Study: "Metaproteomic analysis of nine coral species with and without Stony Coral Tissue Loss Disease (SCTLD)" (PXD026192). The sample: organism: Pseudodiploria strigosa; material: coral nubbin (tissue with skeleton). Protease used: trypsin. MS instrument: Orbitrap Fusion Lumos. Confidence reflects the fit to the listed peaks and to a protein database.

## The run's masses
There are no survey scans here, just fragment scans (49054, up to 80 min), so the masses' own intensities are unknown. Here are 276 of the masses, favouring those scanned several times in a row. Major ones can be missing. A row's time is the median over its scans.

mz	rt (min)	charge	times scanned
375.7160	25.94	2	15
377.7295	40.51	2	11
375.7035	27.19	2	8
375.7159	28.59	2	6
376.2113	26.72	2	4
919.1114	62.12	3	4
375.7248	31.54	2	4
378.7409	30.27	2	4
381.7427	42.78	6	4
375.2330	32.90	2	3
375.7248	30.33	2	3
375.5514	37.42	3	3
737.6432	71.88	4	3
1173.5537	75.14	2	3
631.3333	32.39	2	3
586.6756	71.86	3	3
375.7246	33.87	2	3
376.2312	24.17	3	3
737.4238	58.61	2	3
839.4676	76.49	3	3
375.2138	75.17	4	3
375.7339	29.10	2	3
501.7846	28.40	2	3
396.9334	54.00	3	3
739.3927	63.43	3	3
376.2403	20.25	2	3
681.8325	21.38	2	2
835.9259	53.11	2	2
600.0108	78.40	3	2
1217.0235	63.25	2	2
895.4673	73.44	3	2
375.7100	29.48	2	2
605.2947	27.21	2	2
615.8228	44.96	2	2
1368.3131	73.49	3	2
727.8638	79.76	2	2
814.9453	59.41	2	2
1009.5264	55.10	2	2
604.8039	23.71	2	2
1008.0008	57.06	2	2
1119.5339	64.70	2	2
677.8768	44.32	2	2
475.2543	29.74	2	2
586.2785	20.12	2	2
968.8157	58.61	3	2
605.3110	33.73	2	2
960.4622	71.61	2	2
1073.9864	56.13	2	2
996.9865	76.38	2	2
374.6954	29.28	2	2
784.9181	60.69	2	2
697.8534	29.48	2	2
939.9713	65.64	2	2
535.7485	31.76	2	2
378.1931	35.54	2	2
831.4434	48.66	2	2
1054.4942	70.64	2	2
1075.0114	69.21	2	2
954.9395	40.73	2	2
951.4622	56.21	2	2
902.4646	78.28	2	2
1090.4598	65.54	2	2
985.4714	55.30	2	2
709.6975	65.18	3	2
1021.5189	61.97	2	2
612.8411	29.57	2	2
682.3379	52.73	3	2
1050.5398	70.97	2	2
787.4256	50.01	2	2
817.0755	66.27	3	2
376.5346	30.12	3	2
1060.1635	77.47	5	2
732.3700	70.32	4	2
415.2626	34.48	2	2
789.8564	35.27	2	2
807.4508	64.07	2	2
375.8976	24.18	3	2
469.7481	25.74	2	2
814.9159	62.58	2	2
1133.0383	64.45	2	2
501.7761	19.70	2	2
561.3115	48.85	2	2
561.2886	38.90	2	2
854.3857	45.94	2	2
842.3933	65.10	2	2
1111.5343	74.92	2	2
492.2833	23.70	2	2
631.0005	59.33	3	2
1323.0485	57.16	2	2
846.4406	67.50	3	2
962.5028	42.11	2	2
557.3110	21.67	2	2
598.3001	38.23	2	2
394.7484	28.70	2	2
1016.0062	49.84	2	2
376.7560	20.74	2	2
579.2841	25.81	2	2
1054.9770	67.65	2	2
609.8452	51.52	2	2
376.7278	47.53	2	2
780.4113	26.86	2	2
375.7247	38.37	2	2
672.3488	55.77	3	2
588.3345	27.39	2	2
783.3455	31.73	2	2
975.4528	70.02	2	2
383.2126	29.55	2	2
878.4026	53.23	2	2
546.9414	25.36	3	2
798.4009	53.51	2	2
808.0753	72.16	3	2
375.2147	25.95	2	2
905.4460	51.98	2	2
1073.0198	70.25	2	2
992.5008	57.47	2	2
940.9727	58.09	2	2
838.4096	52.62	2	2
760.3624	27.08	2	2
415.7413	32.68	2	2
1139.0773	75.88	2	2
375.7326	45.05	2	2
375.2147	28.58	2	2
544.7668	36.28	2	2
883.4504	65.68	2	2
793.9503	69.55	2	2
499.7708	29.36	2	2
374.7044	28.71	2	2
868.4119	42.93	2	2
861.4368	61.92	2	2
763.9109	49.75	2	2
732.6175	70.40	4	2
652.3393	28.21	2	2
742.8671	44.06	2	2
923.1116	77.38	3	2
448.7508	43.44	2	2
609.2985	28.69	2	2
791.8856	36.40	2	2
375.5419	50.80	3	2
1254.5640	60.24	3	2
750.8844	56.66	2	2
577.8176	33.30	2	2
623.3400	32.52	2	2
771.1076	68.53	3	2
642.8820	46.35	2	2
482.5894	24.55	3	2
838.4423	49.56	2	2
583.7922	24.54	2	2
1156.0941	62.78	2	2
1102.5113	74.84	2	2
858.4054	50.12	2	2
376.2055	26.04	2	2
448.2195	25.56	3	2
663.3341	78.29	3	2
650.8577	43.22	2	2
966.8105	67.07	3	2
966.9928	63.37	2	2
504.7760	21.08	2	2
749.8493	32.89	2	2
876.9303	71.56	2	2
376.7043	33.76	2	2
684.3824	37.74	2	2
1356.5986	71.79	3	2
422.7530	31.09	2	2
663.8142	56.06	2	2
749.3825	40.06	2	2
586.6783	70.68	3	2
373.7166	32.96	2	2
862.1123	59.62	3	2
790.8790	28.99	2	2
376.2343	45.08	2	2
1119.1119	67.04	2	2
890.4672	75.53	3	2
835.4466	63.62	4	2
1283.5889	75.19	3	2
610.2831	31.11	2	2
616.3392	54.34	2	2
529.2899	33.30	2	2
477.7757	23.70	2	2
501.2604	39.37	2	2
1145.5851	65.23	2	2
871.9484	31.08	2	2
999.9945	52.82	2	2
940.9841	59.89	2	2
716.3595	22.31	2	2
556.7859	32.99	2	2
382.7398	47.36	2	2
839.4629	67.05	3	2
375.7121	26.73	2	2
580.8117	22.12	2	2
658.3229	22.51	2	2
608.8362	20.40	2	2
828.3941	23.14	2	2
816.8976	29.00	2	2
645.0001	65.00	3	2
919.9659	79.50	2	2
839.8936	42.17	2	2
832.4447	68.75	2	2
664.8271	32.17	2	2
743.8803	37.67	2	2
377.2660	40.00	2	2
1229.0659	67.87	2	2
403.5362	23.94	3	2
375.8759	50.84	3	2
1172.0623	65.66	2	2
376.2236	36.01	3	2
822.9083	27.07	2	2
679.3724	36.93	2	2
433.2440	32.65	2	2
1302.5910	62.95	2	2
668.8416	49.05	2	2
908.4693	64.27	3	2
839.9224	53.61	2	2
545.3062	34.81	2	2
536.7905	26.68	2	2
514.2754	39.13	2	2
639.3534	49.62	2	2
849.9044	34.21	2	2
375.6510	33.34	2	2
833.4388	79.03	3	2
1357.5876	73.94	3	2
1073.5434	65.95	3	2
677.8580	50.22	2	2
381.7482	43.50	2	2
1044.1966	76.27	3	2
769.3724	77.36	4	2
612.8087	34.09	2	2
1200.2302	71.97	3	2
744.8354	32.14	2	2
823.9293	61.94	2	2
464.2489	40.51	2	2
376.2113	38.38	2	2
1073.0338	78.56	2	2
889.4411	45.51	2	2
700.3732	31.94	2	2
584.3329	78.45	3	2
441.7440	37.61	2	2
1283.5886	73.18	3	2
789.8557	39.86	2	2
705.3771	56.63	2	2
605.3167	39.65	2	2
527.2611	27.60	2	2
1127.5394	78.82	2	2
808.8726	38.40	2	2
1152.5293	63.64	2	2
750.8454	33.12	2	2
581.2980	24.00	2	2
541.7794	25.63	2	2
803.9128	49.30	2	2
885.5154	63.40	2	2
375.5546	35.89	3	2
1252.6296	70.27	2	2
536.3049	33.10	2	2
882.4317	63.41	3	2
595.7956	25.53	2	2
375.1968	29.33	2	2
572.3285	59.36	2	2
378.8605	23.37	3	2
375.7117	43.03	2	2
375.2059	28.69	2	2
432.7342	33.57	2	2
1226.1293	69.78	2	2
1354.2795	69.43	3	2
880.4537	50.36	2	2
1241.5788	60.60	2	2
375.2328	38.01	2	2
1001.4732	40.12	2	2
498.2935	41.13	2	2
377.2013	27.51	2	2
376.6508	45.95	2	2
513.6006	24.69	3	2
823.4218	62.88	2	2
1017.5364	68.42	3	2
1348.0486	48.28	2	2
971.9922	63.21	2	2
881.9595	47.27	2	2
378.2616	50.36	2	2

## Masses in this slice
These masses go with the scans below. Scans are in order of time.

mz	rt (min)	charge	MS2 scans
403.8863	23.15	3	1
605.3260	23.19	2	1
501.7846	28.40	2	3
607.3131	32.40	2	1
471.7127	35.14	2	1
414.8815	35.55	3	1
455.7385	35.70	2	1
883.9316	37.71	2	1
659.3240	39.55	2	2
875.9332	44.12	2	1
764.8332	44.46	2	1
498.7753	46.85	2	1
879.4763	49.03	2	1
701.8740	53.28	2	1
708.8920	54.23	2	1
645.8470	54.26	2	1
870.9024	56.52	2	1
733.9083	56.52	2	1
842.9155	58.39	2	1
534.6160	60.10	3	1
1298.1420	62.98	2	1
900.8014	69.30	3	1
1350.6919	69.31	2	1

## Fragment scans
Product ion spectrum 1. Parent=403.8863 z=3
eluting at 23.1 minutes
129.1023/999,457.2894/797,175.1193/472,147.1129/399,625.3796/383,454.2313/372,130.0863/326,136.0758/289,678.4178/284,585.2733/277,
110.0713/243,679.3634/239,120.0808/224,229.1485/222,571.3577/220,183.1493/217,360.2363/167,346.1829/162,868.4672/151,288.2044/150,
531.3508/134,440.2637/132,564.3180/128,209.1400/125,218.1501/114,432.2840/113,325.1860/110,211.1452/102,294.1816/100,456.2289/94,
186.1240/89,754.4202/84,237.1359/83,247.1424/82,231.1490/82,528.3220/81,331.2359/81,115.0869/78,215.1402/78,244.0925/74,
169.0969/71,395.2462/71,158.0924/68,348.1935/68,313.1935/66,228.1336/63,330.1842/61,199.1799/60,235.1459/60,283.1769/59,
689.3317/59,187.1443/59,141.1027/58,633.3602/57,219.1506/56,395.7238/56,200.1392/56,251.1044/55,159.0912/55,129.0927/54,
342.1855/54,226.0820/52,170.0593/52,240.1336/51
Rank 1: MPINEPAPGKR - very high, 99%
Assigned peaks:
ion	m/z
y(1)-NH3	158.0924
y(1)	175.1193
y(4) 2+	229.1485
PGK internal	283.1769
y(6) 2+	313.1935
PIN internal	325.1860
b(3)	342.1855
y(3)	360.2363
y(4)-NH3	440.2637
PINE internal	454.2313
b(4)	456.2289
y(4)	457.2894
y(5)	528.3220
b(5)	585.2733
y(6)	625.3796
y(7)	754.4202
y(8)	868.4672

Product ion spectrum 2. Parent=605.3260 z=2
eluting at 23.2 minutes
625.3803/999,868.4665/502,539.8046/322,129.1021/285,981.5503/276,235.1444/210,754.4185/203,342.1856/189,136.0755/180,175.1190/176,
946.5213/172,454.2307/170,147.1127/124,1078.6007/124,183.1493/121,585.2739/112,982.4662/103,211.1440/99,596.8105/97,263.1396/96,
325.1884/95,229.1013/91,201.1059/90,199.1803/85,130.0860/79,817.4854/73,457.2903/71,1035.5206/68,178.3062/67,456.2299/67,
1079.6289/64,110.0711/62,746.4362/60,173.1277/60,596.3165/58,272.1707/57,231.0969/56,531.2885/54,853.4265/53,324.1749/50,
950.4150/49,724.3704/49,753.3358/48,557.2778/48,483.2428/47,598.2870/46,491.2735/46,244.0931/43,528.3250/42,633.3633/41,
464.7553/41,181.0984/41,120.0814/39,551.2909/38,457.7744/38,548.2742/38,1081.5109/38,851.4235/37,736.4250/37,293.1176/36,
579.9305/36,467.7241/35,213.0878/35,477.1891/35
Same neutral mass as scan 1, at another charge and at about the same time. Shared peaks include scan 1's b(4), b(5), y(1), y(4), y(5), y(6), y(7) and y(8).
Rank 1: MPINEPAPGKR - very high, 99%
Assigned peaks:
ion	m/z
y(1)	175.1190
PI-CO internal	183.1493
a(2)	201.1059
PI internal	211.1440
b(2)	229.1013
NE internal	244.0931
b(3)-H2O	324.1749
PIN internal	325.1884
b(3)	342.1856
PINE internal	454.2307
b(4)	456.2299
y(4)	457.2903
y(9) 2+	491.2735
y(5)	528.3250
y(10)-NH3 2+	531.2885
y(10) 2+	539.8046
a(5)	557.2778
b(5)	585.2739
parent-H2O 2+	596.3165
parent-NH3 2+	596.8105
y(6)	625.3803
y(7)	754.4185
y(8)	868.4665
y(9)	981.5503
b(10)	1035.5206
y(10)	1078.6007

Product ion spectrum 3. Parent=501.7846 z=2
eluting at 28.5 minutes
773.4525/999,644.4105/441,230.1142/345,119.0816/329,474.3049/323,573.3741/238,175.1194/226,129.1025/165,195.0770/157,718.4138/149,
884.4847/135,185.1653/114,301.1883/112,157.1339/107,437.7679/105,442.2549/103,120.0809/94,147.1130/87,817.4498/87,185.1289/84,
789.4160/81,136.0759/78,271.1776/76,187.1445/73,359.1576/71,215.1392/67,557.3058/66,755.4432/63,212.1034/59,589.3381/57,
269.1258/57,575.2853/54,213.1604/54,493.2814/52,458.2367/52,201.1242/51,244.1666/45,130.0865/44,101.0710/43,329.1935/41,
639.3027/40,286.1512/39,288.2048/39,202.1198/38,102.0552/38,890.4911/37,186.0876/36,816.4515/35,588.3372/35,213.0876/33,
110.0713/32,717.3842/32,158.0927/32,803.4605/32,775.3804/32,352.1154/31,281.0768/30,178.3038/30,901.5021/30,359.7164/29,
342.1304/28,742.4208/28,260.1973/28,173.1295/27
Rank 1: TQEAVSVLR - very high, 99%
Assigned peaks:
ion	m/z
imm(Q)	101.0710
imm(E)	102.0552
y(1)-NH3	158.0927
y(1)	175.1194
VL-CO internal	185.1653
a(2)	202.1198
b(2)-H2O	212.1034
b(2)-NH3	213.0876
VL internal	213.1604
b(2)	230.1142
y(2)-NH3	271.1776
y(2)	288.2048
b(3)-NH3	342.1304
b(3)	359.1576
y(8)-H2O 2+	442.2549
y(4)	474.3049
y(5)	573.3741
y(6)	644.4105
y(7)-H2O	755.4432
y(7)	773.4525
y(8)-NH3	884.4847

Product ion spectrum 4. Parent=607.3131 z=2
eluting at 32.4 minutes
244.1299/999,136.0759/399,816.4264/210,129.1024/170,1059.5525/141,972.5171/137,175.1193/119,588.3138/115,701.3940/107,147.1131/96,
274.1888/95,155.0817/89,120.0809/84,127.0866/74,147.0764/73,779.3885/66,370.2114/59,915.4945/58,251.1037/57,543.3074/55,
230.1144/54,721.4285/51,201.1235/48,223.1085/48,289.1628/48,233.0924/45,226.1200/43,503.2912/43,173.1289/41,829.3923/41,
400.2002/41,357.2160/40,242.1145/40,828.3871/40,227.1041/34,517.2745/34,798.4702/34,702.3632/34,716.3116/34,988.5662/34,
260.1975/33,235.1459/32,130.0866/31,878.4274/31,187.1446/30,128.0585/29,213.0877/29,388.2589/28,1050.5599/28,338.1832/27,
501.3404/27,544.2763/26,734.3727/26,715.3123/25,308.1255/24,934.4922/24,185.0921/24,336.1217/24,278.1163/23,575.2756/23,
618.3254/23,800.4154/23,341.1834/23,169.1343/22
Rank 1: GPSGVDLAVENR - very high, 99%
Assigned peaks:
ion	m/z
a(2)	127.0866
b(2)	155.0817
y(1)	175.1193
SGV-H2O internal	226.1200
b(3)	242.1145
SGV internal	244.1299
y(2)	289.1628
PSGV internal	341.1834
y(3)-H2O	400.2002
y(4)	517.2745
y(5)	588.3138
y(6)	701.3940
y(7)	816.4264
y(8)	915.4945
y(9)	972.5171
y(10)	1059.5525

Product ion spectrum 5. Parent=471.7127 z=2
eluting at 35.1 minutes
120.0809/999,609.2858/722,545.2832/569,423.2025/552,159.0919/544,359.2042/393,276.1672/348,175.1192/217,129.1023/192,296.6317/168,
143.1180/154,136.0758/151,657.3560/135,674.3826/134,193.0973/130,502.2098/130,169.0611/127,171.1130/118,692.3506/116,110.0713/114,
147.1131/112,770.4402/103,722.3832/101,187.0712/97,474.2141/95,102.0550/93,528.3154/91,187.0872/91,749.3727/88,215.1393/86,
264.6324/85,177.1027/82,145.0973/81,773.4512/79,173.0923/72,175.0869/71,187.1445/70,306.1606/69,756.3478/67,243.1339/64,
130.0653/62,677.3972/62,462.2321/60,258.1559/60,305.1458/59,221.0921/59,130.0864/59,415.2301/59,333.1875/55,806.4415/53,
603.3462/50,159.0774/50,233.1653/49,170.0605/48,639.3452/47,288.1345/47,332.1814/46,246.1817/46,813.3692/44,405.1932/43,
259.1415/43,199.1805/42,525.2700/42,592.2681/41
Rank 1: EGFWM[Oxidation]TR - very high, 99%
Assigned peaks:
ion	m/z
a(1)	102.0550
imm(F)	120.0809
a(2)	159.0774
imm(W)	159.0919
b(2)-H2O	169.0611
y(1)	175.1192
b(2)	187.0712
y(2)-H2O	258.1559
y(2)-NH3	259.1415
y(2)	276.1672
y(4)-NH3 2+	296.6317
y(4) 2+	305.1458
y(3)-CH4SO	359.2042
y(3)-H2O	405.1932
y(3)	423.2025
b(4)-H2O	502.2098
y(4)-CH4SO	545.2832
y(4)	609.2858
y(5)-CH4SO	692.3506
y(6)-CH4SO	749.3727
y(5)	756.3478
y(6)	813.3692

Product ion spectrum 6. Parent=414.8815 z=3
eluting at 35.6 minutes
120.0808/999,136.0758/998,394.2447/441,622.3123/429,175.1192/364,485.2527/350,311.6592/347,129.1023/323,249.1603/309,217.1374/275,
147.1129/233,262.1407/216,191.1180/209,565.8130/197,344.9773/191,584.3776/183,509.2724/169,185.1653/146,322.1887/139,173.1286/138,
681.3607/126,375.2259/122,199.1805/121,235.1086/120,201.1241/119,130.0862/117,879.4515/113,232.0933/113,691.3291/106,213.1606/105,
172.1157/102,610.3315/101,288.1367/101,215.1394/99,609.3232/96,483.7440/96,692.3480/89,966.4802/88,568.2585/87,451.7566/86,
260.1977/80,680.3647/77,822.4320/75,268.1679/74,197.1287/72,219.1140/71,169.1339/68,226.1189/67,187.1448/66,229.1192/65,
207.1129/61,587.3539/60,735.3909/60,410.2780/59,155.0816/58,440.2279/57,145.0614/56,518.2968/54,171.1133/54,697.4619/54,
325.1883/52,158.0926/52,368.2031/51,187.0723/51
Rank 1: YISGSLHYFR - low, 50%; or YISGSIHYFR - low, 50%
Assigned peaks for the leading candidate:
ion	m/z
imm(F)	120.0808
imm(Y)	136.0758
SG internal	145.0614
y(1)-NH3	158.0926
IS-CO internal	173.1286
y(1)	175.1192
IS internal	201.1241
SGS internal	232.0933
a(2)	249.1603
y(4) 2+	311.6592
y(2)	322.1887
y(5) 2+	368.2031
y(7) 2+	440.2279
y(8) 2+	483.7440
y(3)	485.2527
y(4)	622.3123
y(5)	735.3909
y(6)	822.4320
y(7)	879.4515
y(8)	966.4802

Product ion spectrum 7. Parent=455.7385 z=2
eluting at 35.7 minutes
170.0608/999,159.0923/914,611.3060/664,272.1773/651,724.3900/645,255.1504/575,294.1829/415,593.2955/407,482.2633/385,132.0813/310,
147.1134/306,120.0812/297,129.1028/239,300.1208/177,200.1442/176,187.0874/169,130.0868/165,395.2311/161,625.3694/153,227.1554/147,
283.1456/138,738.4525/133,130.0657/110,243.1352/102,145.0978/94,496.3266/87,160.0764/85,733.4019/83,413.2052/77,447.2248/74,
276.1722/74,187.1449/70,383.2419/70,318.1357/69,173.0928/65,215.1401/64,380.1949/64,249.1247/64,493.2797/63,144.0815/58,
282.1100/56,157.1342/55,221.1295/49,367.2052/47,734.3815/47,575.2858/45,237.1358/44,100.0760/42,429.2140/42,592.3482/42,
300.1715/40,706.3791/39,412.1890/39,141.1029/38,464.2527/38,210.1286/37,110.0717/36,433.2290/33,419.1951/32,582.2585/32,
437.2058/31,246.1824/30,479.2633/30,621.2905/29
Rank 1: no reliable match

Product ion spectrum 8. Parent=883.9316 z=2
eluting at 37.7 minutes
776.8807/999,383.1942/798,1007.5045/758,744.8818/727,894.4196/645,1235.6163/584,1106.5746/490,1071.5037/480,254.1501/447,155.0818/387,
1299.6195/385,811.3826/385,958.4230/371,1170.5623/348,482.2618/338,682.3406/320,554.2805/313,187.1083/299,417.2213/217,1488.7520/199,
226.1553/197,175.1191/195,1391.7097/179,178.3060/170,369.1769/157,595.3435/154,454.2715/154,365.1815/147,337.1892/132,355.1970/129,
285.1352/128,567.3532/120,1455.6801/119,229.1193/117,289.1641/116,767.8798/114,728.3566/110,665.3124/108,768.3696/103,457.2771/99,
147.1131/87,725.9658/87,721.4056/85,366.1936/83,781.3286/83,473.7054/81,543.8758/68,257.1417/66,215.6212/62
Rank 1: DVPGVEVLM[Oxidation]EQHQNR - very high, 99%
Assigned peaks:
ion	m/z
y(1)	175.1191
a(2)	187.1083
VPG internal	254.1501
y(2)	289.1641
b(4)	369.1769
PGVE internal	383.1942
y(3)	417.2213
PGVEV internal	482.2618
y(4)	554.2805
PGVEVL internal	595.3435
y(5)-NH3	665.3124
y(5)	682.3406
y(12) 2+	728.3566
y(13)-CH4SO 2+	744.8818
y(13)-H2O 2+	767.8798
y(13)-NH3 2+	768.3696
y(13) 2+	776.8807
y(6)	811.3826
y(7)-CH4SO	894.4196
y(7)	958.4230
y(8)-CH4SO	1007.5045
y(8)	1071.5037
y(9)-CH4SO	1106.5746
y(9)	1170.5623
y(10)-CH4SO	1235.6163
y(10)	1299.6195
y(12)-CH4SO	1391.7097
y(13)-CH4SO	1488.7520

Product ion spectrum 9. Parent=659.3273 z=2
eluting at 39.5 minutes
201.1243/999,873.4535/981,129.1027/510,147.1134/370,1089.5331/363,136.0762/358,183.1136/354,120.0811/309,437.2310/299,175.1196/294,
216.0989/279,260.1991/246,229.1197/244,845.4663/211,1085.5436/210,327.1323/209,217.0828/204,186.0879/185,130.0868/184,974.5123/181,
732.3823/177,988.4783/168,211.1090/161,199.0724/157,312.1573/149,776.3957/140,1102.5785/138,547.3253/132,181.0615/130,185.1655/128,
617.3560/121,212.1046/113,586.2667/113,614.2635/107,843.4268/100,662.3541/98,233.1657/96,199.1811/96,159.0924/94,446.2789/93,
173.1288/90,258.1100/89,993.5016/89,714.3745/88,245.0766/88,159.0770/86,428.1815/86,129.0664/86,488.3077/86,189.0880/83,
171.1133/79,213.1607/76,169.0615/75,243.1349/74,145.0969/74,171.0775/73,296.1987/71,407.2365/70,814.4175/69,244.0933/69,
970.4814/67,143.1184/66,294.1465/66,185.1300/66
Rank 1: SQQELDELDLK - very high, 99%
Assigned peaks:
ion	m/z
y(1)-H2O	129.1027
y(1)-NH3	130.0868
y(1)	147.1134
b(2)-NH3	199.0724
b(2)	216.0989
y(2)	260.1991
b(3)-NH3	327.1323
y(4)	488.3077
y(5)	617.3560
y(6)-H2O	714.3745
y(6)	732.3823
y(7)	845.4663
y(8)	974.5123
y(9)-NH3	1085.5436
y(9)	1102.5785

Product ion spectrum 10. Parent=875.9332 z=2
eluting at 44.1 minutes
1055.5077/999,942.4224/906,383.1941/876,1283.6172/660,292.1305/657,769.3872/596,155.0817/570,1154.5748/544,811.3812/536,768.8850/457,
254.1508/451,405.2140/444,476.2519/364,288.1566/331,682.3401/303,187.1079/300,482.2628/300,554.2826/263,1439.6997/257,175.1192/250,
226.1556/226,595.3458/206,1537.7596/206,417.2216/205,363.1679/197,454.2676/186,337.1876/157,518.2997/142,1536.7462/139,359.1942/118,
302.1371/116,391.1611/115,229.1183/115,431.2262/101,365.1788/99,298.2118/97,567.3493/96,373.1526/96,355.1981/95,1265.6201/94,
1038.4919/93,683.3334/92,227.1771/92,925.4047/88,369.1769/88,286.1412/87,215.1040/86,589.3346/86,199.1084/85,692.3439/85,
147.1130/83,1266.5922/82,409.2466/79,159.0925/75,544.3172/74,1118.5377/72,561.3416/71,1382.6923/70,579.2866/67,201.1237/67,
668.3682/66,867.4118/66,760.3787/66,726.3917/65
Against scan 8, the neutral mass is about 16.00 Da lighter. The peaks in common include scan 8's b(4), y(1), y(3), y(4), y(5) and y(6). Shifted by that mass, divided by the ion's charge: that scan's y(7) to 942.4224, y(8) to 1055.5077, y(9) to 1154.5748, y(10) to 1283.6172, y(13) 2+ to 768.8850.
Rank 1: DVPGVEVLMEQHQNR - very high, 99%
Assigned peaks:
ion	m/z
PG internal	155.0817
y(1)	175.1192
a(2)	187.1079
VE-CO internal	201.1237
b(2)	215.1040
VE internal	229.1183
VPG internal	254.1508
GVE internal	286.1412
b(4)	369.1769
PGVE internal	383.1941
y(3)	417.2216
PGVEV internal	482.2628
y(4)	554.2826
PGVEVL internal	595.3458
y(5)	682.3401
y(11)-NH3 2+	683.3334
y(13) 2+	768.8850
y(13) 2+ 13C	769.3872
y(6)	811.3812
parent-NH3 2+	867.4118
y(7)-NH3	925.4047
y(7)	942.4224
y(8)	1055.5077
y(9)	1154.5748
y(10)-NH3	1266.5922
y(10)	1283.6172
y(11)	1382.6923
y(12)	1439.6997

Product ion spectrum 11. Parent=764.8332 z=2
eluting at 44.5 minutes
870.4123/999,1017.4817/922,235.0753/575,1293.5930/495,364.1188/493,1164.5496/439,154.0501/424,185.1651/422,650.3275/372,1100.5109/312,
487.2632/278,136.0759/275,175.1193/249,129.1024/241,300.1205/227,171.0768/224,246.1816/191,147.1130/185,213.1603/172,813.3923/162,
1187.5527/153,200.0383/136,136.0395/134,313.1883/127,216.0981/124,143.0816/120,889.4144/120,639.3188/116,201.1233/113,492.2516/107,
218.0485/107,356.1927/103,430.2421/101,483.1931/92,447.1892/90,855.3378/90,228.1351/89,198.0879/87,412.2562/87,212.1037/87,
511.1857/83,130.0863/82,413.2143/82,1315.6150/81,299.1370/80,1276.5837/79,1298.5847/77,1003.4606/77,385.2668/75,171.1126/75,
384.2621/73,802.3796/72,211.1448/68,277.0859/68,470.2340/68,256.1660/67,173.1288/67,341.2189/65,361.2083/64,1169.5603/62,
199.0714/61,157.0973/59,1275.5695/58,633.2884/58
Rank 1: SM[Oxidation]EFFGYYGGPTR with an M+1 precursor - very high, 99%
Assigned peaks:
ion	m/z
imm(Y)	136.0759
b(2)-CH4SO	171.0768
y(1)	175.1193
GGP internal	212.1037
b(2)	235.0753
M[Oxidation]E internal	277.0859
b(3)-CH4SO	300.1205
y(3)-NH3	356.1927
b(3)	364.1188
y(4)-NH3	413.2143
y(4)	430.2421
b(4)-CH4SO	447.1892
y(5)-NH3	470.2340
a(4)	483.1931
y(5)	487.2632
b(4)	511.1857
y(6)	650.3275
y(7)	813.3923
y(8)	870.4123
y(9)	1017.4817
y(10)	1164.5496
y(11)	1293.5930

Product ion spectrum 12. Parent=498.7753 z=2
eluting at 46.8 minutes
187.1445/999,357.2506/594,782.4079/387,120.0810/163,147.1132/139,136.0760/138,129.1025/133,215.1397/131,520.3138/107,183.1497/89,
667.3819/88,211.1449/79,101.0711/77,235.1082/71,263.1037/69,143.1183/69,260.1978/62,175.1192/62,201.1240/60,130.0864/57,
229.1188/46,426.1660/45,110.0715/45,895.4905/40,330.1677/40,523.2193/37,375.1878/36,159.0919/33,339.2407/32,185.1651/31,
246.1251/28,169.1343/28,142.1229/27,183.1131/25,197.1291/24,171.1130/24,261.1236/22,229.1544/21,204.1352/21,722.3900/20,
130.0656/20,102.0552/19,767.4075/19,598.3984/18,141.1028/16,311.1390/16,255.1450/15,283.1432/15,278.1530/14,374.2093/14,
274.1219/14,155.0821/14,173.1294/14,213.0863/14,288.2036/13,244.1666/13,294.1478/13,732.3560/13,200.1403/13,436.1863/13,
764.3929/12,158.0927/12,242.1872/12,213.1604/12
Rank 1: TLN[Deamidated]FYPLK - very high, 99%
Assigned peaks:
ion	m/z
imm(F)	120.0810
y(1)-H2O	129.1025
y(1)-NH3	130.0864
imm(Y)	136.0760
y(1)	147.1132
PL-CO internal	183.1497
a(2)	187.1445
b(2)-H2O	197.1291
LN[Deamidated]-CO internal	201.1240
PL internal	211.1449
b(2)	215.1397
LN[Deamidated] internal	229.1188
N[Deamidated]F-CO internal	235.1082
y(2)-H2O	242.1872
y(2)	260.1978
YP internal	261.1236
N[Deamidated]F internal	263.1037
FY-CO internal	283.1432
FY internal	311.1390
b(3)	330.1677
y(3)-H2O	339.2407
y(3)	357.2506
YPL internal	374.2093
N[Deamidated]FY internal	426.1660
y(4)	520.3138
N[Deamidated]FYP internal	523.2193
y(5)	667.3819
y(6)	782.4079
y(7)	895.4905

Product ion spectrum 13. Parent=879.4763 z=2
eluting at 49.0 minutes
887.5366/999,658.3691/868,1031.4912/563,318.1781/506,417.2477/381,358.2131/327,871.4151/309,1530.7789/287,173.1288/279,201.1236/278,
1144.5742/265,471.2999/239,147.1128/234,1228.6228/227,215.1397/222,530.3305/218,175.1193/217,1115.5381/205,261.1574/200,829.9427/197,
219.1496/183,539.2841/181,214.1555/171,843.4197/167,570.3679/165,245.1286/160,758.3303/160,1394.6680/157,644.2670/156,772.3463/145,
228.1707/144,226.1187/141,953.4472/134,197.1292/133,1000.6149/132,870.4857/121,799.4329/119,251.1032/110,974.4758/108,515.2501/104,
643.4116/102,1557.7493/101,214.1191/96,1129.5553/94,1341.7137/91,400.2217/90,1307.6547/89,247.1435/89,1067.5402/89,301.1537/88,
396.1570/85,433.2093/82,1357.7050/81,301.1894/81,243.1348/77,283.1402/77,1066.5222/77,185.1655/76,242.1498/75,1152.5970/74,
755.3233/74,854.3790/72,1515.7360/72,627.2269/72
Rank 1: VKGDDENIPFLLVGNK - very high, 99%
Assigned peaks:
ion	m/z
y(1)	147.1128
b(2)	228.1707
PF internal	245.1286
y(2)	261.1574
y(3)-NH3	301.1537
y(3)	318.1781
IPF internal	358.2131
b(4)	400.2217
y(4)	417.2477
IPFL internal	471.2999
b(5)	515.2501
y(5)	530.3305
PFLLV internal	570.3679
y(6)	643.4116
b(7)	758.3303
y(15) 2+	829.9427
a(8)	843.4197
b(8)-NH3	854.3790
b(8)	871.4151
y(8)	887.5366
y(9)	1000.6149
b(10)	1115.5381
b(11)	1228.6228
b(12)	1341.7137
y(14)	1530.7789

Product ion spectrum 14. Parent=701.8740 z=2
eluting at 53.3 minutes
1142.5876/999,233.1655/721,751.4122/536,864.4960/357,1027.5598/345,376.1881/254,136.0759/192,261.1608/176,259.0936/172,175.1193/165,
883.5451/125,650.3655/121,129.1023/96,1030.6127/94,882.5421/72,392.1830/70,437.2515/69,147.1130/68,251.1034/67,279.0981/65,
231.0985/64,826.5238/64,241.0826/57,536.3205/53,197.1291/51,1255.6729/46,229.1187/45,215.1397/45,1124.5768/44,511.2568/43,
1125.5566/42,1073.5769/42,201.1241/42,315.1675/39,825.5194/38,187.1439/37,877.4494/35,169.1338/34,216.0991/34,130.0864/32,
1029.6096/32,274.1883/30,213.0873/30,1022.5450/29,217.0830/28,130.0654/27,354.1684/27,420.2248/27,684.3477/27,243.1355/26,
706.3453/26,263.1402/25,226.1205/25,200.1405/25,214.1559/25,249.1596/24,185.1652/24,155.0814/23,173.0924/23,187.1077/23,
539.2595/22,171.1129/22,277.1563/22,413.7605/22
Rank 1: FIDYLTNVYVR - very high, 99%
Assigned peaks:
ion	m/z
imm(Y)	136.0759
y(1)	175.1193
LT-CO internal	187.1439
LT-H2O internal	197.1291
ID-CO internal	201.1241
LT internal	215.1397
TN internal	216.0991
ID internal	229.1187
a(2)	233.1655
YL-CO internal	249.1596
DY-CO internal	251.1034
b(2)	261.1608
VY internal	263.1402
y(2)	274.1883
YL internal	277.1563
DY internal	279.0981
TNV internal	315.1675
b(3)	376.1881
IDY internal	392.1830
y(3)-NH3	420.2248
y(3)	437.2515
y(4)	536.3205
y(5)	650.3655
y(6)	751.4122
y(7)	864.4960
y(8)	1027.5598
y(9)-H2O	1124.5768
y(9)-NH3	1125.5566
y(9)	1142.5876
y(10)	1255.6729

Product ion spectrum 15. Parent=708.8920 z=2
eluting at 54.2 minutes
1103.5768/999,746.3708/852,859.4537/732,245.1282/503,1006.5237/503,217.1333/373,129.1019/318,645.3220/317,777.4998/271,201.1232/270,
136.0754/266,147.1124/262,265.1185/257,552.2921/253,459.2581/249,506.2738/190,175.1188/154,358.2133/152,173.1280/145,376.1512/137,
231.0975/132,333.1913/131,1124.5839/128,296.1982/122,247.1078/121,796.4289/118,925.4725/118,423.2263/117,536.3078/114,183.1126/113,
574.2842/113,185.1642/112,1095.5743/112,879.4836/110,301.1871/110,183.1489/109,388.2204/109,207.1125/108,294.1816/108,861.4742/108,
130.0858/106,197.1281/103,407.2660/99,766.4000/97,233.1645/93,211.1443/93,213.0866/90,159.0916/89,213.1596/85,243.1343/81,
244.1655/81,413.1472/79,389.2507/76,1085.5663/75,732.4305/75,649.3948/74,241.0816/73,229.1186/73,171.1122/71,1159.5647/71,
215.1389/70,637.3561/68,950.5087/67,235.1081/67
Rank 1: ISLPFITADASGPK - very high, 99%
Assigned peaks:
ion	m/z
y(1)-H2O	129.1019
y(1)-NH3	130.0858
y(1)	147.1124
a(2)	173.1280
b(2)-H2O	183.1126
LP-CO internal	183.1489
IT-H2O internal	197.1281
b(2)	201.1232
LP internal	211.1443
IT internal	215.1389
PF-CO internal	217.1333
y(2)	244.1655
PF internal	245.1282
b(3)-H2O	296.1982
y(3)	301.1871
LPF internal	358.2133
y(4)	388.2204
y(5)	459.2581
y(11) 2+	552.2921
y(6)	574.2842
y(7)	645.3220
y(8)	746.3708
y(9)	859.4537
y(10)	1006.5237
y(11)-H2O	1085.5663
y(11)	1103.5768

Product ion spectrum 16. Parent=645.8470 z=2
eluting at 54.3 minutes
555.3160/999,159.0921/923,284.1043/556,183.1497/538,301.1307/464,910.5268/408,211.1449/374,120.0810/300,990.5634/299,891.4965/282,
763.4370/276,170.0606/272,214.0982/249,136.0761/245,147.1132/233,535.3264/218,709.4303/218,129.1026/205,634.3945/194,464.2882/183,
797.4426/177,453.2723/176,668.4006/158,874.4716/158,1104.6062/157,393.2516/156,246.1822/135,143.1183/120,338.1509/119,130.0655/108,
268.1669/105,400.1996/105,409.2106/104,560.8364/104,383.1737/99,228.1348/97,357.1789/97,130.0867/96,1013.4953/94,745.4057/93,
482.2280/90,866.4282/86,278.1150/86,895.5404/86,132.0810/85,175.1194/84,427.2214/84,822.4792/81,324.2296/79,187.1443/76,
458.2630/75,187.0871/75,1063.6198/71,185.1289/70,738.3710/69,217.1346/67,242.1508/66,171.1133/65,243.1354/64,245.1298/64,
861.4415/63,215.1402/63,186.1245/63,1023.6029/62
Rank 1: WNVQEVAAFVK - very high, 99%
Assigned peaks:
ion	m/z
imm(F)	120.0810
y(1)-H2O	129.1026
y(1)-NH3	130.0867
VA-CO internal	143.1183
y(1)	147.1132
imm(W)	159.0921
VA internal	171.1133
VQ internal	228.1348
VAA internal	242.1508
y(2)	246.1822
y(5) 2+	268.1669
b(2)-NH3	284.1043
b(2)	301.1307
VQE internal	357.1789
b(3)-NH3	383.1737
y(3)	393.2516
b(3)	400.1996
y(4)	464.2882
y(5)	535.3264
y(6)	634.3945
y(7)	763.4370
y(8)-NH3	874.4716
y(8)	891.4965
y(9)	990.5634
y(10)	1104.6062

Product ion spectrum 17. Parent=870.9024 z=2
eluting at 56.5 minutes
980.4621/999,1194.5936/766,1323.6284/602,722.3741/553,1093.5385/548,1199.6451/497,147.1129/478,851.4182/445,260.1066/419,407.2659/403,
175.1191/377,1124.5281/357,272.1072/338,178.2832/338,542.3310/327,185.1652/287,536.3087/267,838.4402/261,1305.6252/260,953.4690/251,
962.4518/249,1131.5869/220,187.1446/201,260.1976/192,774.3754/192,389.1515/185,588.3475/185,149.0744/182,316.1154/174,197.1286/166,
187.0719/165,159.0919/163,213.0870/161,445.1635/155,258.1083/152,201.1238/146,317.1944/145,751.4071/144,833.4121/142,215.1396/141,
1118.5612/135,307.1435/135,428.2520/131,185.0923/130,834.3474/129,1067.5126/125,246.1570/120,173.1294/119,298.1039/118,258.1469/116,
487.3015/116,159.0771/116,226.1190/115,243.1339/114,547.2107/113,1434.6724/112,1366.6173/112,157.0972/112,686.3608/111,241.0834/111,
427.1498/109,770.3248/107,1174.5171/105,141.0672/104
Rank 1: GTMQETIEEGEEFLK - very high, 99%
Assigned peaks:
ion	m/z
b(2)-H2O	141.0672
y(1)	147.1129
b(2)	159.0771
EG internal	187.0719
TI-CO internal	187.1446
TI-H2O internal	197.1286
TI internal	215.1396
IE internal	243.1339
QE internal	258.1083
MQ internal	260.1066
y(2)	260.1976
b(3)-H2O	272.1072
EEG-H2O internal	298.1039
EEG internal	316.1154
MQE internal	389.1515
y(3)	407.2659
y(4)	536.3087
y(6)	722.3741
y(7)-H2O	833.4121
y(7)	851.4182
y(8)-H2O	962.4518
y(8)	980.4621
y(9)	1093.5385
y(10)	1194.5936
y(11)-H2O	1305.6252
y(11)	1323.6284
y(12)-NH3	1434.6724

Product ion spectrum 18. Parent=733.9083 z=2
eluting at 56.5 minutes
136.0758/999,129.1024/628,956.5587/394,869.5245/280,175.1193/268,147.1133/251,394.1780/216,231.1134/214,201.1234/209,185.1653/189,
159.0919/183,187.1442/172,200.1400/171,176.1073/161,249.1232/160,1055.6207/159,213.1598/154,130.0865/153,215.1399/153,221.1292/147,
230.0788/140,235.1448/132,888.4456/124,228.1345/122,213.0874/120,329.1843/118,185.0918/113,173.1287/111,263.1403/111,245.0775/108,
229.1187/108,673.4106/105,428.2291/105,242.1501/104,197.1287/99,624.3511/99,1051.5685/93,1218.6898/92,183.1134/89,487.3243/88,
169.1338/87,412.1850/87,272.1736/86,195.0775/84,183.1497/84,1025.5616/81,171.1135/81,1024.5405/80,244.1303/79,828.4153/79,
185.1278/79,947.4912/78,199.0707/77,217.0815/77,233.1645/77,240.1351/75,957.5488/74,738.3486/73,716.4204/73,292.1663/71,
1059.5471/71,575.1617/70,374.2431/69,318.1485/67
Rank 1: FTYVSPVWLQVK - very high, 99%
Assigned peaks:
ion	m/z
y(1)-H2O	129.1024
y(1)-NH3	130.0865
imm(Y)	136.0758
y(1)	147.1133
imm(W)	159.0919
a(2)	221.1292
b(2)-H2O	231.1134
b(2)	249.1232
y(3)	374.2431
b(3)-H2O	394.1780
b(3)	412.1850
WLQ internal	428.2291
y(4)	487.3243
PVWLQ internal	624.3511
y(5)	673.4106
y(7)	869.5245
y(8)	956.5587
y(9)	1055.6207
y(10)	1218.6898

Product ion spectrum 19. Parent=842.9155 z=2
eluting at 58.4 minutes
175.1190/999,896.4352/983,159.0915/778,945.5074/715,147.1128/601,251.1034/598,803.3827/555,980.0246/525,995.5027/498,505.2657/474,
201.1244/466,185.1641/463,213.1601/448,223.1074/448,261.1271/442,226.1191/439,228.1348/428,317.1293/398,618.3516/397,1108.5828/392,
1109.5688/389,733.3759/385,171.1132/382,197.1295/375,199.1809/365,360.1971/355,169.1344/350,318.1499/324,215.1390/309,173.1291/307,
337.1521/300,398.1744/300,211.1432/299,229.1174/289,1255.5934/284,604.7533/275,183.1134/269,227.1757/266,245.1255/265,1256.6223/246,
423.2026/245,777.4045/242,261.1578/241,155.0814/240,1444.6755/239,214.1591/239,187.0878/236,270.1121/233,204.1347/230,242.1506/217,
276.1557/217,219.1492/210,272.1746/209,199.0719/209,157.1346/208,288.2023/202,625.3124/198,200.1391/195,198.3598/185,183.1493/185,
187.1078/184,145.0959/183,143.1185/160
Rank 1: GAMGIM[Oxidation]LVYDITQEK - very high, 98%
Assigned peaks:
ion	m/z
y(1)	147.1128
y(2)	276.1557
b(4)	317.1293
y(4)	505.2657
y(5)	618.3516
y(6)	733.3759
y(7)	896.4352
y(8)	995.5027
y(9)	1108.5828

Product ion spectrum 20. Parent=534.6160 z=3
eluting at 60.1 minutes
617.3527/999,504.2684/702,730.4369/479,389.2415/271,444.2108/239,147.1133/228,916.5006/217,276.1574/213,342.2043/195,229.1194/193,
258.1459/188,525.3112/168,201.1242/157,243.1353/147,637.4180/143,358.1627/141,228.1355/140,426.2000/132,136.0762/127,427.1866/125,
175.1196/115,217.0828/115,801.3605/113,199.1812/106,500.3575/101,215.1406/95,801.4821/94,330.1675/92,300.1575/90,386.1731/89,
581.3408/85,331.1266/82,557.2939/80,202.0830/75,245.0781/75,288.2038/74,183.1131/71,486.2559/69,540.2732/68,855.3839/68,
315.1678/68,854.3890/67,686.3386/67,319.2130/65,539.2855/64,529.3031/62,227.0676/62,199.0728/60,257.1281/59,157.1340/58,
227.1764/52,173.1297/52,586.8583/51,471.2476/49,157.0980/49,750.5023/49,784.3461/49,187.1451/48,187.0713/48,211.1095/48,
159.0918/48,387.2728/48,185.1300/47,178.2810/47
Rank 1: LNSELEDALIDLEK - very high, 99%
Assigned peaks:
ion	m/z
y(1)	147.1133
AL-CO internal	157.1340
AL internal	185.1300
DA internal	187.0713
SE-H2O internal	199.0728
LI-CO internal	199.1812
ID-CO internal	201.1242
NS internal	202.0830
b(2)-NH3	211.1095
EL-CO internal	215.1406
SE internal	217.0828
ED-H2O internal	227.0676
LI internal	227.1764
b(2)	228.1355
ID internal	229.1194
EL internal	243.1353
ED internal	245.0781
y(2)-H2O	258.1459
y(2)	276.1574
DAL internal	300.1575
b(3)	315.1678
SEL internal	330.1675
NSE internal	331.1266
LID internal	342.2043
LED internal	358.1627
y(3)	389.2415
b(4)-H2O	426.2000
b(4)-NH3	427.1866
b(4)	444.2108
IDLE internal	471.2476
y(4)-H2O	486.2559
y(4)	504.2684
a(5)	529.3031
b(5)-H2O	539.2855
b(5)-NH3	540.2732
b(5)	557.2939
y(5)	617.3527
b(6)	686.3386
y(6)	730.4369
b(7)-NH3	784.3461
b(7)	801.3605
y(7)	801.4821
b(8)-H2O	854.3890
b(8)-NH3	855.3839
y(8)	916.5006

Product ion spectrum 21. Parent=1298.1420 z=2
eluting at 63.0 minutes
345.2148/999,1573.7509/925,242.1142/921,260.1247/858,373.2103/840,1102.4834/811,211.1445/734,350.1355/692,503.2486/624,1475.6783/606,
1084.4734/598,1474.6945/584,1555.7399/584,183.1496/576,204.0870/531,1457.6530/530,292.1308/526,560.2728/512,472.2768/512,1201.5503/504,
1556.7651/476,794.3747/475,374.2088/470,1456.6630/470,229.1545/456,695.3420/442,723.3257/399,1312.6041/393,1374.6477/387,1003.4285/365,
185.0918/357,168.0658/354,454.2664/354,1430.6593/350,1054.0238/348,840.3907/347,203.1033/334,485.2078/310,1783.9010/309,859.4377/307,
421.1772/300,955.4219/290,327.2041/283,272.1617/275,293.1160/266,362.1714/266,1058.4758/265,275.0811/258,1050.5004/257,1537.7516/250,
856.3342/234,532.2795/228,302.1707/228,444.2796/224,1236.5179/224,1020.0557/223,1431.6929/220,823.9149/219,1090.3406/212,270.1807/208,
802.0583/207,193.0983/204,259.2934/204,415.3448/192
Rank 1: TTGIVFDSGDGVSHTVPIYEGYALP - high, 90%
Assigned peaks:
ion	m/z
b(2)-H2O	185.0918
b(2)	203.1033
y(2)-H2O	211.1445
y(2)	229.1545
b(3)-H2O	242.1142
b(3)	260.1247
GIV internal	270.1807
TGI internal	272.1617
GYA internal	292.1308
a(4)	345.2148
FDS internal	350.1355
VFD internal	362.1714
b(4)	373.2103
PIY internal	374.2088
a(5)	444.2796
b(5)-H2O	454.2664
b(5)	472.2768
PIYE internal	503.2486
PIYEG internal	560.2728
y(7)-H2O	794.3747
y(16) 2+	859.4377
b(15)-H2O	1456.6630
b(15)	1474.6945
b(16)-H2O	1555.7399
b(16)	1573.7509
b(18)	1783.9010

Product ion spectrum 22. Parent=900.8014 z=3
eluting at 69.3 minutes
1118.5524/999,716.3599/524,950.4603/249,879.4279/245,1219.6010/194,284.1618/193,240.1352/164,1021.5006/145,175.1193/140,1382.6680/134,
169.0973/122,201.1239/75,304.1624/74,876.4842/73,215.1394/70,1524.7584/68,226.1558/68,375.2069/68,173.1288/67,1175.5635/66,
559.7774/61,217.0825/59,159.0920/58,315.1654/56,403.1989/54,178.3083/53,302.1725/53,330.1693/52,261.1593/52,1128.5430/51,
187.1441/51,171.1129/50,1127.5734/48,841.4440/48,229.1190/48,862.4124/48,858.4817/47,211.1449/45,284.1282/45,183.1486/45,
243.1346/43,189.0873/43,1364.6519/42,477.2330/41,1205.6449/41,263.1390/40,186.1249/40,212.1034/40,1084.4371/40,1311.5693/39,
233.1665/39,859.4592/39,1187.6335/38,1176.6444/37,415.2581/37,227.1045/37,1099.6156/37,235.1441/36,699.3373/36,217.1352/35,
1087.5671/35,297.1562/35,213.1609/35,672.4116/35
Rank 1: STLLNSLFLTDIYTPASYPGVE[Methyl]ER - moderate, 80%
Assigned peaks:
ion	m/z
PA internal	169.0973
SL-CO internal	173.1288
y(1)	175.1193
TL-CO internal	187.1441
b(2)	189.0873
SL internal	201.1239
TL internal	215.1394
TD internal	217.0825
DI internal	229.1190
LF-CO internal	233.1665
VE[Methyl] internal	243.1346
LF internal	261.1593
b(3)-H2O	284.1618
LNS-H2O internal	297.1562
b(3)	302.1725
y(2)	304.1624
LNS internal	315.1654
LTD internal	330.1693
b(4)	415.2581
FLTD internal	477.2330
y(10) 2+	559.7774
b(8)-H2O	858.4817
b(8)-NH3	859.4592
b(8)	876.4842
y(8)	950.4603
y(9)	1021.5006
y(10)	1118.5524
b(11)-H2O	1187.6335
b(11)	1205.6449
y(11)	1219.6010
y(12)-H2O	1364.6519
y(12)	1382.6680

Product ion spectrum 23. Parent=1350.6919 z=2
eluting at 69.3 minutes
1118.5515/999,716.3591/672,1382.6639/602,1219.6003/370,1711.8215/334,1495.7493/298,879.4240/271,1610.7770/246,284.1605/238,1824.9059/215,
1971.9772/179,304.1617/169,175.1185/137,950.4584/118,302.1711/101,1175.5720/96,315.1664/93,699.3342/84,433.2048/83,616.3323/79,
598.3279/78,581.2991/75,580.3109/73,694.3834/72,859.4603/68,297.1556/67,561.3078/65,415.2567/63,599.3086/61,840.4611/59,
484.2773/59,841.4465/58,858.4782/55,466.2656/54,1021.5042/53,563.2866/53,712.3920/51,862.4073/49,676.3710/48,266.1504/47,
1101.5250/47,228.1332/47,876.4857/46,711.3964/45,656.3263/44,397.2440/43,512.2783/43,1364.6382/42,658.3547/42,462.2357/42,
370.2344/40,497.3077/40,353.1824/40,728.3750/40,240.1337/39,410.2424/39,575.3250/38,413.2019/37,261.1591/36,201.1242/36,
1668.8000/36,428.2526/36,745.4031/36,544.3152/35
Rank 1: no confident match

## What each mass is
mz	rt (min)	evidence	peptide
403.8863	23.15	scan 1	MPINEPAPGKR
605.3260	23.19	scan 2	MPINEPAPGKR
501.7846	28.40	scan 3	TQEAVSVLR
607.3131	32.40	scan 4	GPSGVDLAVENR
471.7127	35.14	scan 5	EGFWM[Oxidation]TR
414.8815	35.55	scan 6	YISGSLHYFR (I or L uncertain)
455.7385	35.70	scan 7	unknown
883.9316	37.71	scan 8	DVPGVEVLM[Oxidation]EQHQNR
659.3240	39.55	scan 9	SQQELDELDLK
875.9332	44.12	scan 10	DVPGVEVLMEQHQNR
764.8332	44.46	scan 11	SM[Oxidation]EFFGYYGGPTR with an M+1 precursor
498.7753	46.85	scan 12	TLN[Deamidated]FYPLK
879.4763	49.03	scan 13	VKGDDENIPFLLVGNK
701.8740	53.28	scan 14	FIDYLTNVYVR
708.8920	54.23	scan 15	ISLPFITADASGPK
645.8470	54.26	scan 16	WNVQEVAAFVK
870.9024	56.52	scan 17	GTMQETIEEGEEFLK
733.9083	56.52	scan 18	FTYVSPVWLQVK
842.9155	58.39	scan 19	GAMGIM[Oxidation]LVYDITQEK
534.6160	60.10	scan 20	LNSELEDALIDLEK
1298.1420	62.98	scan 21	TTGIVFDSGDGVSHTVPIYEGYALP
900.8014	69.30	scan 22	STLLNSLFLTDIYTPASYPGVE[Methyl]ER (uncertain)
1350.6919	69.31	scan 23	unknown